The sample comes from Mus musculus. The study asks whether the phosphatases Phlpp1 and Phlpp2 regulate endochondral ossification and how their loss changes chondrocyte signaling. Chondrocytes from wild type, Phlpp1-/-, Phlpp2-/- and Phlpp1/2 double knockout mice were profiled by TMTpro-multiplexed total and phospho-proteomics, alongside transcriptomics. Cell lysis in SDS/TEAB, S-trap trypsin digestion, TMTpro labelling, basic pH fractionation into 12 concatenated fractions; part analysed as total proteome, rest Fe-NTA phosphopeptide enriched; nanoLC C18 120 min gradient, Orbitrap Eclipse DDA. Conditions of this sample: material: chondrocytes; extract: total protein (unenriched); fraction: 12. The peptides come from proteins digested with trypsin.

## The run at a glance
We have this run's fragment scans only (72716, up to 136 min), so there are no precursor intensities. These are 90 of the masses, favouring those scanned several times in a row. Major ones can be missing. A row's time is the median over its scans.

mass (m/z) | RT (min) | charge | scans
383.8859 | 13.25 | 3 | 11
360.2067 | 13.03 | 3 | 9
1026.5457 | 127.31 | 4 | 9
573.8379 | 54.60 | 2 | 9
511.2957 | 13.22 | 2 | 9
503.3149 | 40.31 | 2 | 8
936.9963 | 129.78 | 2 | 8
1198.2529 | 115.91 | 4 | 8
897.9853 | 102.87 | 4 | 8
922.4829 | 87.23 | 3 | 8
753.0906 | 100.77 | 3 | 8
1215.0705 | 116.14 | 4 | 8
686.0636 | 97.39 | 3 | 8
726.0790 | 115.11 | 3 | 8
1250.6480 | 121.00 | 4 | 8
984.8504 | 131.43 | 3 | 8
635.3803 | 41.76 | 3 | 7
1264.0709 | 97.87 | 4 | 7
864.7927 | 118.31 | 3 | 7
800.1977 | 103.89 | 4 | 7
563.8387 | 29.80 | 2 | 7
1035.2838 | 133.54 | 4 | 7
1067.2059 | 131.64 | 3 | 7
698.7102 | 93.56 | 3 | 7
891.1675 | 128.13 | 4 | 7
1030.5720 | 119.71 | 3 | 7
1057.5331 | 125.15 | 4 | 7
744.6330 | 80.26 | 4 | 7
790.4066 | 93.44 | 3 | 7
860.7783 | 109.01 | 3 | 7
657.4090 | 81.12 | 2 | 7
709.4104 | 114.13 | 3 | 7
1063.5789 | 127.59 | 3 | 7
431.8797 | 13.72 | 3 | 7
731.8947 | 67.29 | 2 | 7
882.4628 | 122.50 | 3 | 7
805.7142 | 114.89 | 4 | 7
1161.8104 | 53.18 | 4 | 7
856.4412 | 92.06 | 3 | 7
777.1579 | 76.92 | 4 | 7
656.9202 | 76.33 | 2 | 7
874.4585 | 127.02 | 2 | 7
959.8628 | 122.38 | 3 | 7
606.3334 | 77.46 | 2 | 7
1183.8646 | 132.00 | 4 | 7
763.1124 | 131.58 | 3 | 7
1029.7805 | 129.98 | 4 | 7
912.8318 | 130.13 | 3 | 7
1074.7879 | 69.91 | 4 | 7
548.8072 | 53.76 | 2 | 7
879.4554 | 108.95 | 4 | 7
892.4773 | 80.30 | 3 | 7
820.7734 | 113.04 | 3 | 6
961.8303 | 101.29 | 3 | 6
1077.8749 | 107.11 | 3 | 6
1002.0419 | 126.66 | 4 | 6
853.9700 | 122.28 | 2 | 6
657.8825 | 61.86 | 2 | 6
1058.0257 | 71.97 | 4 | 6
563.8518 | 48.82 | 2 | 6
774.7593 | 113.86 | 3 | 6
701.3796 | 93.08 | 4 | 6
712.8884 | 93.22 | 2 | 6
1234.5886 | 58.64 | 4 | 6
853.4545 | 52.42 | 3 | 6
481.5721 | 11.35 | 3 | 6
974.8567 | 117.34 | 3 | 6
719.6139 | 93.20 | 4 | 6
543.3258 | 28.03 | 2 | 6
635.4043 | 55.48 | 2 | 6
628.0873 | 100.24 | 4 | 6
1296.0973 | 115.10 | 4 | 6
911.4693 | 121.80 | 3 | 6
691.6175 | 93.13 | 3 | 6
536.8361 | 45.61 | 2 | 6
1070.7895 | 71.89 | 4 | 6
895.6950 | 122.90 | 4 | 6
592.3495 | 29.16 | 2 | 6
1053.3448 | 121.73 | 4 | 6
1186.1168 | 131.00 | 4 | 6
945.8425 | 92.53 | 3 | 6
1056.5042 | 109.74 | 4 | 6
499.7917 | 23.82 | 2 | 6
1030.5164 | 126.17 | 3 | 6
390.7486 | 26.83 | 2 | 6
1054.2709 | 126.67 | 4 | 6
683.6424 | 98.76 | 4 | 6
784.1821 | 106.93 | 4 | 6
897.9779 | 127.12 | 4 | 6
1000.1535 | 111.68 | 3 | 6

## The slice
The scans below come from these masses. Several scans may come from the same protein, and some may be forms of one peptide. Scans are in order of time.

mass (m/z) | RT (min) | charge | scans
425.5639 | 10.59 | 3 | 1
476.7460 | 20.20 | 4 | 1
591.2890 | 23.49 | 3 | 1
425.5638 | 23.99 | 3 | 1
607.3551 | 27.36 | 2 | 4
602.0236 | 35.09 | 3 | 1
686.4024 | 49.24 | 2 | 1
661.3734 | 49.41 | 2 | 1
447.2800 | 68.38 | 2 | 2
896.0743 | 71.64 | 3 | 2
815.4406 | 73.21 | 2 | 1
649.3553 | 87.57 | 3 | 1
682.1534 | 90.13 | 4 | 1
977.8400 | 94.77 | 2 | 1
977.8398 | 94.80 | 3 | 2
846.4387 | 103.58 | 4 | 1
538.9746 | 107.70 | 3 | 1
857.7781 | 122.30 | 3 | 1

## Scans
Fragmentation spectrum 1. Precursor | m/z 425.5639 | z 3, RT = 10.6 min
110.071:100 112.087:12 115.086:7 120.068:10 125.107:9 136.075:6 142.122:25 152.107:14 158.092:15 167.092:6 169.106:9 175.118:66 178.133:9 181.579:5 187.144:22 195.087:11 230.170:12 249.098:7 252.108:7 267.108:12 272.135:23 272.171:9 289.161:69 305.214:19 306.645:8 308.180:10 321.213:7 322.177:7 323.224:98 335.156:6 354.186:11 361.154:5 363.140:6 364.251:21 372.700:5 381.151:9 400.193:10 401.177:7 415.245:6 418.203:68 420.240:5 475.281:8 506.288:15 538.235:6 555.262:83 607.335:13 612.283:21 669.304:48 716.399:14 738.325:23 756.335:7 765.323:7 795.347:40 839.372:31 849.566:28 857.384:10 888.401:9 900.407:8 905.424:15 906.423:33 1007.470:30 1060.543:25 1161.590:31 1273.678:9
Best hit: [TMTpro]-LTSGGHENR, probability 0.99
Protein: WD repeat-containing protein 43 (Wdr43, Q6ZQL4)
Explained peaks:
175.12 y1
289.16 y2
418.20 y3
555.26 y4
612.28 y5
306.65 y5++
669.30 y6
335.16 y6++
756.34 y7
857.38 y8
158.09 y1-NH3
272.14 y2-NH3
400.19 y3-H2O
401.18 y3-NH3
538.24 y4-NH3
738.33 y7-H2O
839.37 y8-H2O
420.24 b6-H2O++
167.09 GH-CO internal
195.09 GH internal
249.10 HE-H2O internal
252.11 GGH internal
267.11 HE internal
363.14 HEN-H2O internal
381.15 HEN internal
110.07 imm(H)
112.09 imm(R-NH3)
305.21 whole tag

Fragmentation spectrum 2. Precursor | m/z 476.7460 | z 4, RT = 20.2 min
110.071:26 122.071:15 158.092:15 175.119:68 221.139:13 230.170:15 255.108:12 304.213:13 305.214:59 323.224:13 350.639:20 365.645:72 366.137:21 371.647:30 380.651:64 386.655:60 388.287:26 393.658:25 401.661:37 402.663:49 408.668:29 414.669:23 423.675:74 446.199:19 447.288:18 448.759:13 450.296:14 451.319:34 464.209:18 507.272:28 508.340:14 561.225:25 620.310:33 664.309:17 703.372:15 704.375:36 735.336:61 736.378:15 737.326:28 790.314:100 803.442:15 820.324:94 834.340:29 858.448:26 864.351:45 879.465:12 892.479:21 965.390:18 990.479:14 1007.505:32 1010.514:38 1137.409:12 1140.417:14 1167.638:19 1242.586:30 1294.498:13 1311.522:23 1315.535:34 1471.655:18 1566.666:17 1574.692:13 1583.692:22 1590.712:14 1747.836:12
Best hit: [TMTpro]-SDDDDRSSDRK[TMTpro], probability 0.90
Protein: Nuclear cap-binding protein subunit 1 (Ncbp1, Q3UYV9)
Explained peaks:
451.32 y1
304.21 y2++
448.76 y5++
1167.64 y7
507.27 b2
737.33 b4
834.34 b5-H2O
305.21 whole tag

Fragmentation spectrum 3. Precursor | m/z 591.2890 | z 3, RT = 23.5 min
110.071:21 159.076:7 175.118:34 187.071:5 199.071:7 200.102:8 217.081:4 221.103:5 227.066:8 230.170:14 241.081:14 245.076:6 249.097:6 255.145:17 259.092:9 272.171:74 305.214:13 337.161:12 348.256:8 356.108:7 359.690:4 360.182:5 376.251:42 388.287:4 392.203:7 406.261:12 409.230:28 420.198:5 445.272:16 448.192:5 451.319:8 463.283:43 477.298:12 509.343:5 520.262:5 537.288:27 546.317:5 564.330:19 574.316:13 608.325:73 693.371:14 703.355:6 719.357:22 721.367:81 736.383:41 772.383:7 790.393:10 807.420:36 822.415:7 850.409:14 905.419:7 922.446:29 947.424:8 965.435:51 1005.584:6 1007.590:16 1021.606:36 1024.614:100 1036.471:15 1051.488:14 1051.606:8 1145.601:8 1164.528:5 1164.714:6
Best hit: [TMTpro]-ASEEEDAQAQHPR, probability 0.99
Protein: Ankyrin repeat domain-containing protein 11 (Ankrd11, E9Q4F7)
Explained peaks:
175.12 y1
272.17 y2
409.23 y3
537.29 y4
608.33 y5
736.38 y6
807.42 y7
922.45 y8
1051.49 y9
376.25 b1
463.28 b2
721.37 b4
850.41 b5
965.44 b6
1036.47 b7
1164.53 b8
255.15 y2-NH3
392.20 y3-NH3
520.26 y4-NH3
719.36 y6-NH3
360.18 y6-NH3++
790.39 y7-NH3
905.42 y8-NH3
445.27 b2-H2O
574.32 b3-H2O
703.36 b4-H2O
947.42 b6-H2O
348.26 a1
564.33 a3
693.37 a4
822.42 a5
159.08 DA-CO internal
187.07 DA internal
199.07 SE-H2O internal
200.10 AQ internal
217.08 SE internal
227.07 ED-H2O internal
241.08 EE-H2O internal
245.08 ED internal
259.09 EE internal
337.16 AQH internal
110.07 imm(H)
305.21 whole tag

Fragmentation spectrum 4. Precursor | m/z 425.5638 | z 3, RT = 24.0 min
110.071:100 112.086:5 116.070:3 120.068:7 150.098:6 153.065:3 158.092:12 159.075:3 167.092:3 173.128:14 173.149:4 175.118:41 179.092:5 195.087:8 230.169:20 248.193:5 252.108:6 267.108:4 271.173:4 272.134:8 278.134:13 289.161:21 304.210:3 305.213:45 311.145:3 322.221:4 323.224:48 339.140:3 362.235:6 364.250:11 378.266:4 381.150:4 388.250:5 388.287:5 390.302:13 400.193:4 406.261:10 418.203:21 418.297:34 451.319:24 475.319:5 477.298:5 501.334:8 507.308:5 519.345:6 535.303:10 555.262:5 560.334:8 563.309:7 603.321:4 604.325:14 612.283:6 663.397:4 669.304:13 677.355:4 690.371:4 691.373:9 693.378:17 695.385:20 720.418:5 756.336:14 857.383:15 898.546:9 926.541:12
Same precursor as scan 1, but 13 min later. The peaks in common include scan 1's y1, y2, y3, y4, y5, y6, y7 and y8.
Best hit: [TMTpro]-LTSGGHENR, probability 0.99
Protein: WD repeat-containing protein 43 (Wdr43, Q6ZQL4)
Explained peaks:
175.12 y1
289.16 y2
418.20 y3
555.26 y4
278.13 y4++
612.28 y5
669.30 y6
756.34 y7
857.38 y8
418.30 b1
519.35 b2
663.40 b4
720.42 b5
158.09 y1-NH3
272.13 y2-NH3
400.19 y3-H2O
501.33 b2-H2O
390.30 a1
167.09 GH-CO internal
195.09 GH internal
252.11 GGH internal
267.11 HE internal
339.14 SGGH internal
381.15 HEN internal
110.07 imm(H)
112.09 imm(R-NH3)
305.21 whole tag

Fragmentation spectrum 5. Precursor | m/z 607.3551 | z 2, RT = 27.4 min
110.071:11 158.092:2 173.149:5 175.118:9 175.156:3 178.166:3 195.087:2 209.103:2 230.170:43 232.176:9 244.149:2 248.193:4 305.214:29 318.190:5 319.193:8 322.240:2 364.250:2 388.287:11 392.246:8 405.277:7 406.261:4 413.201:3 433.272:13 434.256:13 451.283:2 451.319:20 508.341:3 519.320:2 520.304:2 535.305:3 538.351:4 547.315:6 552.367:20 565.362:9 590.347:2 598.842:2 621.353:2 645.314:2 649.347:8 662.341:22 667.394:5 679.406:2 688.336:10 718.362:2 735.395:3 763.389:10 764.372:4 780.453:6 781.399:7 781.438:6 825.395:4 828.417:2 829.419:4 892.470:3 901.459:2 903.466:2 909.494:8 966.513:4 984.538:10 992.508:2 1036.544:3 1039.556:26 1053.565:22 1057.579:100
Best hit: [TMTpro]-GASEGGK[TMTpro], probability 0.90
Protein: Ankyrin repeat domain-containing protein 11 (Ankrd11, E9Q4F7)
Explained peaks:
451.32 y1
508.34 y2
565.36 y3
781.44 y5
433.27 b2
520.30 b3
649.35 b4
763.39 b6
405.28 a2
621.35 a4
735.40 a6
598.84 precursor-NH3++
305.21 whole tag

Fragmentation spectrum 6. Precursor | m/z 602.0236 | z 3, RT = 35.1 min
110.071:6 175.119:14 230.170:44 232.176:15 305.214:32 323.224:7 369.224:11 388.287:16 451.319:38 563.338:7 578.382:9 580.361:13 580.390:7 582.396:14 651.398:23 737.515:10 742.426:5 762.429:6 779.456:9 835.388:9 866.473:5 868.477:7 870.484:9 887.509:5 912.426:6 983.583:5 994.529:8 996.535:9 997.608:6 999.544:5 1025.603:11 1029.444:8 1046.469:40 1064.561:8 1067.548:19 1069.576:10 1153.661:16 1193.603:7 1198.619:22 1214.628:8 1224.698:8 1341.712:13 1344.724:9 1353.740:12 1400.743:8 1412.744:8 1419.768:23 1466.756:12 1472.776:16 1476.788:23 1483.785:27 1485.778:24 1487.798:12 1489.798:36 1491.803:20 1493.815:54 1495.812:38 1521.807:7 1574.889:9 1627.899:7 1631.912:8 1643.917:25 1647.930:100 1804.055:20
Best hit: [TMTpro]-K[TMTpro]C[Carbamidomethyl]QQAEK[TMTpro], probability 0.99
Protein: Stress-induced-phosphoprotein 1 (Stip1, Q60864)
Explained peaks:
451.32 y1
580.36 y2
651.40 y3
779.46 y4
1067.55 y6
737.52 b1
1025.60 b3
1153.66 b4
1224.70 b5
1353.74 b6
563.34 y2-NH3
762.43 y4-NH3
997.61 a3
1804.06 precursor
305.21 whole tag

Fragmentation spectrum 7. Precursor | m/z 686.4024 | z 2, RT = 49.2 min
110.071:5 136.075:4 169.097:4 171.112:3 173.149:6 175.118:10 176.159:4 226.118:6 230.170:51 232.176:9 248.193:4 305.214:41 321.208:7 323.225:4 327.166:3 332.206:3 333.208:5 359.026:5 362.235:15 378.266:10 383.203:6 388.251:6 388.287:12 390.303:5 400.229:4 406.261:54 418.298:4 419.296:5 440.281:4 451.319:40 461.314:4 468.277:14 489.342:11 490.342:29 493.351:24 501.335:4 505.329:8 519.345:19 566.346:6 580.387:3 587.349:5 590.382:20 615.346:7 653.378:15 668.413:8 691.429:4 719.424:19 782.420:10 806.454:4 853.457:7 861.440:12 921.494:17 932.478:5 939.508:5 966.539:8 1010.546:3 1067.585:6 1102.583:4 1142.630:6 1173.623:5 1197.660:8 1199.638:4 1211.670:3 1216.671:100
Best hit: [TMTpro]-TLAESDK[TMTpro], probability 0.99
Protein: Nuclear cap-binding protein subunit 1 (Ncbp1, Q3UYV9)
Explained peaks:
451.32 y1
566.35 y2
653.38 y3
782.42 y4
853.46 y5
966.54 y6
406.26 b1
519.35 b2
590.38 b3
719.42 b4
806.45 b5
383.20 y4-NH3++
501.34 b2-H2O
378.27 a1
691.43 a4
305.21 whole tag

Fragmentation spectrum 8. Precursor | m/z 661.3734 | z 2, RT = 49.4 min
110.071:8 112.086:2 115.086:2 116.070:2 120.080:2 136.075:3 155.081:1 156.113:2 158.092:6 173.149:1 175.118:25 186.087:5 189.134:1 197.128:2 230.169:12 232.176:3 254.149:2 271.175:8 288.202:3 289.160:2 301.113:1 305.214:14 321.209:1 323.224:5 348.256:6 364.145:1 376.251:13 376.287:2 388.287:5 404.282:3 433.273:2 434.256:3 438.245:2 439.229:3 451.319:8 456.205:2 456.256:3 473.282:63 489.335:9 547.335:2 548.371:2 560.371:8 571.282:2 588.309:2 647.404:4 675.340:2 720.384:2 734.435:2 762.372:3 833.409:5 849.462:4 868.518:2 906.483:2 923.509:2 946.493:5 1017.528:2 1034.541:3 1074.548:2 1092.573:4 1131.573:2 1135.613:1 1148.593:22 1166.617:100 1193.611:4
Best hit: [TMTpro]-ALASSDGQLR, probability 0.99
Protein: WD repeat-containing protein 43 (Wdr43, Q6ZQL4)
Explained peaks:
175.12 y1
288.20 y2
473.28 y4
588.31 y5
675.34 y6
762.37 y7
833.41 y8
946.49 y9
376.25 b1
489.34 b2
560.37 b3
647.40 b4
734.44 b5
849.46 b6
906.48 b7
1034.54 b8
158.09 y1-NH3
271.18 y2-NH3
456.26 y4-NH3
571.28 y5-NH3
348.26 a1
186.09 GQ internal
301.11 DGQ internal
112.09 imm(R-NH3)
305.21 whole tag

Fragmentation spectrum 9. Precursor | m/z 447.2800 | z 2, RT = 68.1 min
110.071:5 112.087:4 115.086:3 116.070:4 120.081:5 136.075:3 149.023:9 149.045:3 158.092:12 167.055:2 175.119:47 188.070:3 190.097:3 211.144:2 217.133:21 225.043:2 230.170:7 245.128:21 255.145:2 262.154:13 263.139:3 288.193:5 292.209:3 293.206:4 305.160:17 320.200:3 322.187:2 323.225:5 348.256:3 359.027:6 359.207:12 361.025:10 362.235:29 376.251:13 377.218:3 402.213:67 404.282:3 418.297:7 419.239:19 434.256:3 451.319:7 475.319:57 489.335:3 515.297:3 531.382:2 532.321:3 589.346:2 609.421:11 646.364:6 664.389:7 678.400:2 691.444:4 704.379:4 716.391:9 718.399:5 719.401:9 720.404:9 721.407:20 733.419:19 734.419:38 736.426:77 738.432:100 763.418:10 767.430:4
Best hit: no reliable match

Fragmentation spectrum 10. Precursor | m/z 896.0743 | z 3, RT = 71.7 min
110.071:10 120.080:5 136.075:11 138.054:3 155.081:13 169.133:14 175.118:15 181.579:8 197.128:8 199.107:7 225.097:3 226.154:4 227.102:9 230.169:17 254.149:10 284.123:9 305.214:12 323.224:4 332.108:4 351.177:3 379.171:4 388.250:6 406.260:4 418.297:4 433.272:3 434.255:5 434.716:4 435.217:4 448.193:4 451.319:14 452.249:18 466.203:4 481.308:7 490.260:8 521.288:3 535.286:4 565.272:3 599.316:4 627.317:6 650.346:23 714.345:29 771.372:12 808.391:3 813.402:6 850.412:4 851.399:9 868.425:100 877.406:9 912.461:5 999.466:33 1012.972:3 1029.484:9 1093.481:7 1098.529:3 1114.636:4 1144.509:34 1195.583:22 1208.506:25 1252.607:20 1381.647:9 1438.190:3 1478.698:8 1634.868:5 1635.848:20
Best hit: [TMTpro]-M[Oxidation]FDYTDDPEGPVMPGSHSVER, probability 0.98
Protein: Nuclear cap-binding protein subunit 1 (Ncbp1, Q3UYV9)
Explained peaks:
175.12 y1
490.26 y4
627.32 y5
771.37 y7
868.43 y8
434.72 y8++
999.47 y9
1098.53 y10
1195.58 y11
1252.61 y12
1381.65 y13
1478.70 y14
452.25 b1
599.32 b2
714.35 b3
877.41 b4
1093.48 b6
1208.51 b7
850.41 y8-H2O
851.40 y8-NH3
650.35 b3-CH4SO
1029.48 b6-CH4SO
1144.51 b7-CH4SO
155.08 GP internal
169.13 PV-CO internal
197.13 PV internal
199.11 PE-CO internal
225.10 SH internal
227.10 PE internal
254.15 GPV internal
284.12 PEG internal
332.11 TDD internal
379.17 PGSH internal
466.20 PGSHS internal
565.27 PGSHSV internal
110.07 imm(H)
120.08 imm(F)
136.08 imm(Y)
305.21 whole tag
435.22 y8++ iso1

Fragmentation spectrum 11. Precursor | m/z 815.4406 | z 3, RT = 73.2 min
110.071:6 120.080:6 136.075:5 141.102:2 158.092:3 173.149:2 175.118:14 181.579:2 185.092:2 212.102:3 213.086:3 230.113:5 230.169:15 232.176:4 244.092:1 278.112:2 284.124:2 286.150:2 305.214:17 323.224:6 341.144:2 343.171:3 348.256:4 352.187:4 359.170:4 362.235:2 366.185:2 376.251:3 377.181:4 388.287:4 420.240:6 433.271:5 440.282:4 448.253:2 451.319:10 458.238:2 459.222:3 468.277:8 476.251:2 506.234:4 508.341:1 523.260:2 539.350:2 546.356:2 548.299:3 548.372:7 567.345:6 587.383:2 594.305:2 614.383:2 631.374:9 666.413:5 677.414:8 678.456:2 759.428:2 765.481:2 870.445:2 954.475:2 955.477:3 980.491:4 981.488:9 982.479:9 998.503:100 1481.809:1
Best hit: no reliable match

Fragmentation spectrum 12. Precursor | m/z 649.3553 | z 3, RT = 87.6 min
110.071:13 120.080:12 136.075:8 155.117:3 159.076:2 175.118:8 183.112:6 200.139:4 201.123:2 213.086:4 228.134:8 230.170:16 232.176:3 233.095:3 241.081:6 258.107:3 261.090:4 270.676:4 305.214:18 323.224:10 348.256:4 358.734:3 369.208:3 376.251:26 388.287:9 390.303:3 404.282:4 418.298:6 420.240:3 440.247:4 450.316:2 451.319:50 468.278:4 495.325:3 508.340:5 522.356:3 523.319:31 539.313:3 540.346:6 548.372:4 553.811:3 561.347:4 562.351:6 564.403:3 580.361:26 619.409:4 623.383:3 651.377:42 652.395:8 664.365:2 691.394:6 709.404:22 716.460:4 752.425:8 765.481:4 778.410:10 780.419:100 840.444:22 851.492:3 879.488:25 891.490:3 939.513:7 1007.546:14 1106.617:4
Best hit: [TMTpro]-AFQEVQVMEEK[TMTpro], probability 0.99
Protein: Pleckstrin homology domain-containing family H member 2 (Plekhh2, Q8C115)
Explained peaks:
451.32 y1
580.36 y2
709.40 y3
840.44 y4
939.51 y5
376.25 b1
523.32 b2
651.38 b3
780.42 b4
879.49 b5
1007.55 b6
1106.62 b7
562.35 y2-H2O
691.39 y3-H2O
348.26 a1
495.33 a2
623.38 a3
752.43 a4
851.49 a5
200.14 VQ-CO internal
228.13 VQ internal
233.10 ME-CO internal
258.11 QE internal
261.09 ME internal
120.08 imm(F)
305.21 whole tag

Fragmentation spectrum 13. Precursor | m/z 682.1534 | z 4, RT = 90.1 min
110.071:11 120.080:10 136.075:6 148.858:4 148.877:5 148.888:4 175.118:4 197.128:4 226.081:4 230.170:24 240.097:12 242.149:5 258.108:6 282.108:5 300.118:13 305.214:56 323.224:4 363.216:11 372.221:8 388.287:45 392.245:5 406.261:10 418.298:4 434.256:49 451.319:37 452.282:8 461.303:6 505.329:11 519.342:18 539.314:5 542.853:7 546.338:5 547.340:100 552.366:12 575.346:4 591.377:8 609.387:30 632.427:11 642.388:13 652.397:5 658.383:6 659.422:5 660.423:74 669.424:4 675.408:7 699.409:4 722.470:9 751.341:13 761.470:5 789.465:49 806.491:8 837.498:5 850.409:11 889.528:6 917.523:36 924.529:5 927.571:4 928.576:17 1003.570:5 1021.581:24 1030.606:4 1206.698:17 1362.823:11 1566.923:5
Best hit: [TMTpro]-ELIEQLQNK[TMTpro]PSDLGTK[TMTpro], probability 0.99
Protein: Stress-induced-phosphoprotein 1 (Stip1, Q60864)
Explained peaks:
451.32 y1
552.37 y2
609.39 y3
722.47 y4
837.50 y5
924.53 y6
1021.58 y7
434.26 b1
547.34 b2
660.42 b3
789.47 b4
917.52 b5
1030.61 b6
591.38 y3-H2O
1003.57 y7-H2O
406.26 a1
519.34 a2
632.43 a3
761.47 a4
889.53 a5
240.10 EQ-H2O internal
242.15 QL internal
258.11 EQ internal
282.11 PSD-H2O internal
300.12 PSD internal
675.41 QNK[TMTpro] internal
305.21 whole tag

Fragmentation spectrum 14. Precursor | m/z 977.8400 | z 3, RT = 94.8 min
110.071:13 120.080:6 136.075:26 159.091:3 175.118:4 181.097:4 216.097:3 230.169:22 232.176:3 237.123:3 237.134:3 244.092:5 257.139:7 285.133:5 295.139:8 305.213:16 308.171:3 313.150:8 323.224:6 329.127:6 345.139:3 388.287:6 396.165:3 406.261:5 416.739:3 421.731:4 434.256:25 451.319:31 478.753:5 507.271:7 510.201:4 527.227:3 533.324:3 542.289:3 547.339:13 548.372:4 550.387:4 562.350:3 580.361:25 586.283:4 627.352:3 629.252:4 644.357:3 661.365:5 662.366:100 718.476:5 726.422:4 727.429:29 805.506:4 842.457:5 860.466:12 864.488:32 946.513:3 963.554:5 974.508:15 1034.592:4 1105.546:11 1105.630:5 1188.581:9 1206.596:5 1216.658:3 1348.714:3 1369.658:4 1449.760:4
Best hit: [TMTpro]-ELDPTNMTYITN[Deamidated]QAAVHFEK[TMTpro], probability 0.95
Protein: Stress-induced-phosphoprotein 1 (Stip1, Q60864)
Explained peaks:
451.32 y1
580.36 y2
727.43 y3
864.49 y4
963.55 y5
1034.59 y6
1105.63 y7
1348.71 y9
1449.76 y10
434.26 b1
547.34 b2
662.37 b3
860.47 b5
974.51 b6
1105.55 b7
1206.60 b8
1369.66 b9
562.35 y2-H2O
1216.66 y8-NH3
644.36 b3-H2O
842.46 b5-H2O
1188.58 b8-H2O
406.26 a1
946.51 a6
216.10 TN internal
237.13 VH internal
244.09 N[Deamidated]Q internal
257.14 HF-CO internal
285.13 HF internal
295.14 PTN-H2O internal
308.17 AVH internal
313.15 PTN internal
345.14 TN[Deamidated]Q internal
510.20 NMTY internal
110.07 imm(H)
120.08 imm(F)
136.08 imm(Y)
305.21 whole tag

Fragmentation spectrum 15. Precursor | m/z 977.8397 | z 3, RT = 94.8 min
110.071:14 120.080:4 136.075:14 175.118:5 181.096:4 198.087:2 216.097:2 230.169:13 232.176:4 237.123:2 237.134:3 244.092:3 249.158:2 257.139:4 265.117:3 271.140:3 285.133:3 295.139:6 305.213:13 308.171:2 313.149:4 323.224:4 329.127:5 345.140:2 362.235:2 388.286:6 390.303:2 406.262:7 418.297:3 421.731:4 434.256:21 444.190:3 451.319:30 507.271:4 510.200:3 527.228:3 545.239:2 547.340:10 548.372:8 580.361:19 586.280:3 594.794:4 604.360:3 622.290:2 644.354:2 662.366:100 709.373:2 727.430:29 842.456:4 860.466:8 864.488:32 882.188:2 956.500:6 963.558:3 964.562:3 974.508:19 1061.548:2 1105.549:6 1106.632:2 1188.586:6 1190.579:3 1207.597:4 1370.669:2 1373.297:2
The same precursor as scan 14 and at about the same time. Recurring here: that scan's b5, b6, b7, y1, y2, y3, y4 and y5.
Best hit: [TMTpro]-ELDPTNMTYITN[Deamidated]QAAVHFEK[TMTpro], probability 0.70; or [TMTpro]-ELDPTNMTYITNQ[Deamidated]AAVHFEK[TMTpro], probability 0.05
Too few site-determining ions to place the modification firmly.
Protein: Stress-induced-phosphoprotein 1 (Stip1, Q60864), if the peptide is right
Explained peaks for the first candidate:
451.32 y1
580.36 y2
727.43 y3
864.49 y4
963.56 y5
434.26 b1
547.34 b2
662.37 b3
860.47 b5
974.51 b6
1105.55 b7
644.35 b3-H2O
842.46 b5-H2O
956.50 b6-H2O
1188.59 b8-H2O
406.26 a1
198.09 TN-H2O internal
216.10 TN internal
237.12 TY-CO internal
237.13 VH internal
244.09 N[Deamidated]Q internal
257.14 HF-CO internal
265.12 TY internal
271.14 QAA internal
285.13 HF internal
295.14 PTN-H2O internal
308.17 AVH internal
313.15 PTN internal
345.14 TN[Deamidated]Q internal
444.19 PTNM internal
510.20 NMTY internal
545.24 PTNMT internal
110.07 imm(H)
120.08 imm(F)
136.08 imm(Y)
305.21 whole tag
964.56 y5 iso1

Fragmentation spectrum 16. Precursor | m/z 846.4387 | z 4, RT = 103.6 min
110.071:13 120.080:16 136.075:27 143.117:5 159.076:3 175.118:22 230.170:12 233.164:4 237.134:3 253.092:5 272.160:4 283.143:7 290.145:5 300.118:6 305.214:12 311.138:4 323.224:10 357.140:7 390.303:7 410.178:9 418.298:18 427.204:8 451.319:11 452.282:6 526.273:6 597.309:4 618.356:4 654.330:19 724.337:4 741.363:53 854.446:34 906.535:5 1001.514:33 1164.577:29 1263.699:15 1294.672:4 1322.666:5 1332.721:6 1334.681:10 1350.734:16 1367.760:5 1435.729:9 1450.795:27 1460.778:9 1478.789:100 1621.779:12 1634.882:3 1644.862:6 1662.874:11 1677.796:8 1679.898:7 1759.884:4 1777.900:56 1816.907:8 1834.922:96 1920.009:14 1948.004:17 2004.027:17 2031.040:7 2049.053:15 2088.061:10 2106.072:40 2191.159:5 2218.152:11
Best hit: [TMTpro]-FTTIRPNESQPSDGITGLYFLSGAVHDR, probability 0.99
Protein: WD repeat-containing protein 43 (Wdr43, Q6ZQL4)
Explained peaks:
175.12 y1
290.15 y2
427.20 y3
526.27 y4
597.31 y5
654.33 y6
741.36 y7
854.45 y8
1001.51 y9
1164.58 y10
1334.68 y12
1435.73 y13
452.28 b1
1263.70 b8
1350.73 b9
1478.79 b10
1662.87 b12
1777.90 b13
1834.92 b14
1948.00 b15
2049.05 b16
2106.07 b17
410.18 y3-NH3
724.34 y7-NH3
906.54 b5-NH3
1332.72 b9-H2O
1460.78 b10-H2O
1644.86 b12-H2O
1759.88 b13-H2O
1816.91 b14-H2O
2031.04 b16-H2O
2088.06 b17-H2O
1450.80 a10
1634.88 a12
1920.01 a15
159.08 TG internal
237.13 VH internal
253.09 HD internal
272.16 GIT internal
283.14 YF-CO internal
300.12 PSD internal
311.14 YF internal
357.14 PSDG internal
110.07 imm(H)
120.08 imm(F)
136.08 imm(Y)
305.21 whole tag

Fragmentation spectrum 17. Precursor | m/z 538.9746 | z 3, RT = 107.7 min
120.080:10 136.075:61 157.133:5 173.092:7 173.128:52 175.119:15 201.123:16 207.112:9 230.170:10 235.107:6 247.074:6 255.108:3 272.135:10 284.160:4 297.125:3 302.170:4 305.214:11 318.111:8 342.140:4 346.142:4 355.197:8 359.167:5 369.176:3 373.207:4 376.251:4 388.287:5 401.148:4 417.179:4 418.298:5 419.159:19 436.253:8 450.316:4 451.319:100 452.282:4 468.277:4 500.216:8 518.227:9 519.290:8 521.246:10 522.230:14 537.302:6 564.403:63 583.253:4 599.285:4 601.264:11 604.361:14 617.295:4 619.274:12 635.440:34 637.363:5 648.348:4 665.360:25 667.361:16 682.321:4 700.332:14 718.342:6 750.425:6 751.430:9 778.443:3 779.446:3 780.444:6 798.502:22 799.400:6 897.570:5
Best hit: TVTAMDVVYALK[TMTpro], probability 0.99
Protein: Histone H4 (H4c1, P62806)
Explained peaks:
451.32 y1
564.40 y2
635.44 y3
798.50 y4
897.57 y5
201.12 b2
302.17 b3
373.21 b4
619.27 b6
718.34 b7
284.16 b3-H2O
355.20 b4-H2O
601.26 b6-H2O
700.33 b7-H2O
799.40 b8-H2O
173.13 a2
173.09 TA internal
207.11 YA-CO internal
235.11 YA internal
247.07 MD internal
318.11 AMD internal
346.14 MDV internal
417.18 AMDV internal
419.16 TAMD internal
136.08 imm(Y)
305.21 whole tag

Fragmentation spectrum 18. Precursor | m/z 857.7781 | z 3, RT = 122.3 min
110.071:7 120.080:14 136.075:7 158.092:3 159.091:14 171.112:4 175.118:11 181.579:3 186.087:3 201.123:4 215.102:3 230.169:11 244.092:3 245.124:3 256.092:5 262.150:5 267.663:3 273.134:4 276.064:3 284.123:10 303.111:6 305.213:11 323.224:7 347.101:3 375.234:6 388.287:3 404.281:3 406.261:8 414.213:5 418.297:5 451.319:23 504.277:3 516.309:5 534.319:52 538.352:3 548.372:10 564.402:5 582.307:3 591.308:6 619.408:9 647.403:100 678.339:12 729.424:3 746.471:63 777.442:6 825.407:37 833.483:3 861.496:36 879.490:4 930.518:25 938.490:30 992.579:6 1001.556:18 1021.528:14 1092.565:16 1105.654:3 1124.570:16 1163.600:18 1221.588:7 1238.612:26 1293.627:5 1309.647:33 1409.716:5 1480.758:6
Best hit: [TMTpro]-TQIVDC[Carbamidomethyl]AAVANWIFSSELSR, probability 0.99
Protein: Nuclear cap-binding protein subunit 1 (Ncbp1, Q3UYV9)
Explained peaks:
175.12 y1
262.15 y2
375.23 y3
504.28 y4
591.31 y5
678.34 y6
825.41 y7
938.49 y8
1124.57 y9
1238.61 y10
1309.65 y11
406.26 b1
534.32 b2
647.40 b3
746.47 b4
861.50 b5
1021.53 b6
1092.57 b7
1163.60 b8
158.09 y1-NH3
245.12 y2-NH3
1221.59 y10-NH3
516.31 b2-H2O
619.41 a3
171.11 AV internal
186.09 AN internal
201.12 LS internal
215.10 VD internal
276.06 DC[Carbamidomethyl] internal
303.11 C[Carbamidomethyl]AA internal
347.10 DC[Carbamidomethyl]A internal
414.21 NWI internal
120.08 imm(F)
159.09 imm(W)
305.21 whole tag

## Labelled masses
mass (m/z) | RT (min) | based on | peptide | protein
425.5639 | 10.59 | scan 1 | [TMTpro]-LTSGGHENR | Wdr43
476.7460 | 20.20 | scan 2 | [TMTpro]-SDDDDRSSDRK[TMTpro] | Ncbp1
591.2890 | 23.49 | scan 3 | [TMTpro]-ASEEEDAQAQHPR | Ankrd11
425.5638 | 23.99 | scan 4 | [TMTpro]-LTSGGHENR | Wdr43
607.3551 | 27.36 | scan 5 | [TMTpro]-GASEGGK[TMTpro] | Ankrd11
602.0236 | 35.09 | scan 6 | [TMTpro]-K[TMTpro]C[Carbamidomethyl]QQAEK[TMTpro] | Stip1
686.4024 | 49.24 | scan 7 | [TMTpro]-TLAESDK[TMTpro] | Ncbp1
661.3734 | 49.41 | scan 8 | [TMTpro]-ALASSDGQLR | Wdr43
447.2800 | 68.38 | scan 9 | unassigned | -
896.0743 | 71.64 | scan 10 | [TMTpro]-M[Oxidation]FDYTDDPEGPVMPGSHSVER | Ncbp1
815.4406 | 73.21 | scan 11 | unassigned | -
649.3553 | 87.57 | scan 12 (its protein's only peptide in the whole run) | [TMTpro]-AFQEVQVMEEK[TMTpro] | Plekhh2 (rests on one peptide)
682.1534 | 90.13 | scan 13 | [TMTpro]-ELIEQLQNK[TMTpro]PSDLGTK[TMTpro] | Stip1
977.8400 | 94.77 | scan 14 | [TMTpro]-ELDPTNMTYITN[Deamidated]QAAVHFEK[TMTpro] | Stip1
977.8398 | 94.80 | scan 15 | [TMTpro]-ELDPTNMTYITN[Deamidated]QAAVHFEK[TMTpro] (uncertain) | Stip1, if the peptide is right
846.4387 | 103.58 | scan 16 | [TMTpro]-FTTIRPNESQPSDGITGLYFLSGAVHDR | Wdr43
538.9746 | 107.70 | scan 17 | TVTAMDVVYALK[TMTpro] | H4c1
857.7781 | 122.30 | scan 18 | [TMTpro]-TQIVDC[Carbamidomethyl]AAVANWIFSSELSR | Ncbp1

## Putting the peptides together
- Scans 1, 4, 8 and 16: 3 peptides of WD repeat-containing protein 43 (Wdr43, Q6ZQL4). These scans cover residues 30-39, 120-128 and 216-243 of its 677 residues.
- Scans 2, 7, 10 and 18: 4 peptides of Nuclear cap-binding protein subunit 1 (Ncbp1, Q3UYV9). These scans cover residues 291-311, 575-581, 611-630 and 674-684 of its 790 residues.
- Scans 3 and 5: 2 peptides of Ankyrin repeat domain-containing protein 11 (Ankrd11, E9Q4F7). These scans cover residues 1180-1186 and 2353-2365 of its 2643 residues.
- Scans 6, 13 and 14: 3 peptides of Stress-induced-phosphoprotein 1 (Stip1, Q60864). These scans cover residues 154-169, 253-272 and 338-344 of its 543 residues. Scan 15 may belong here too.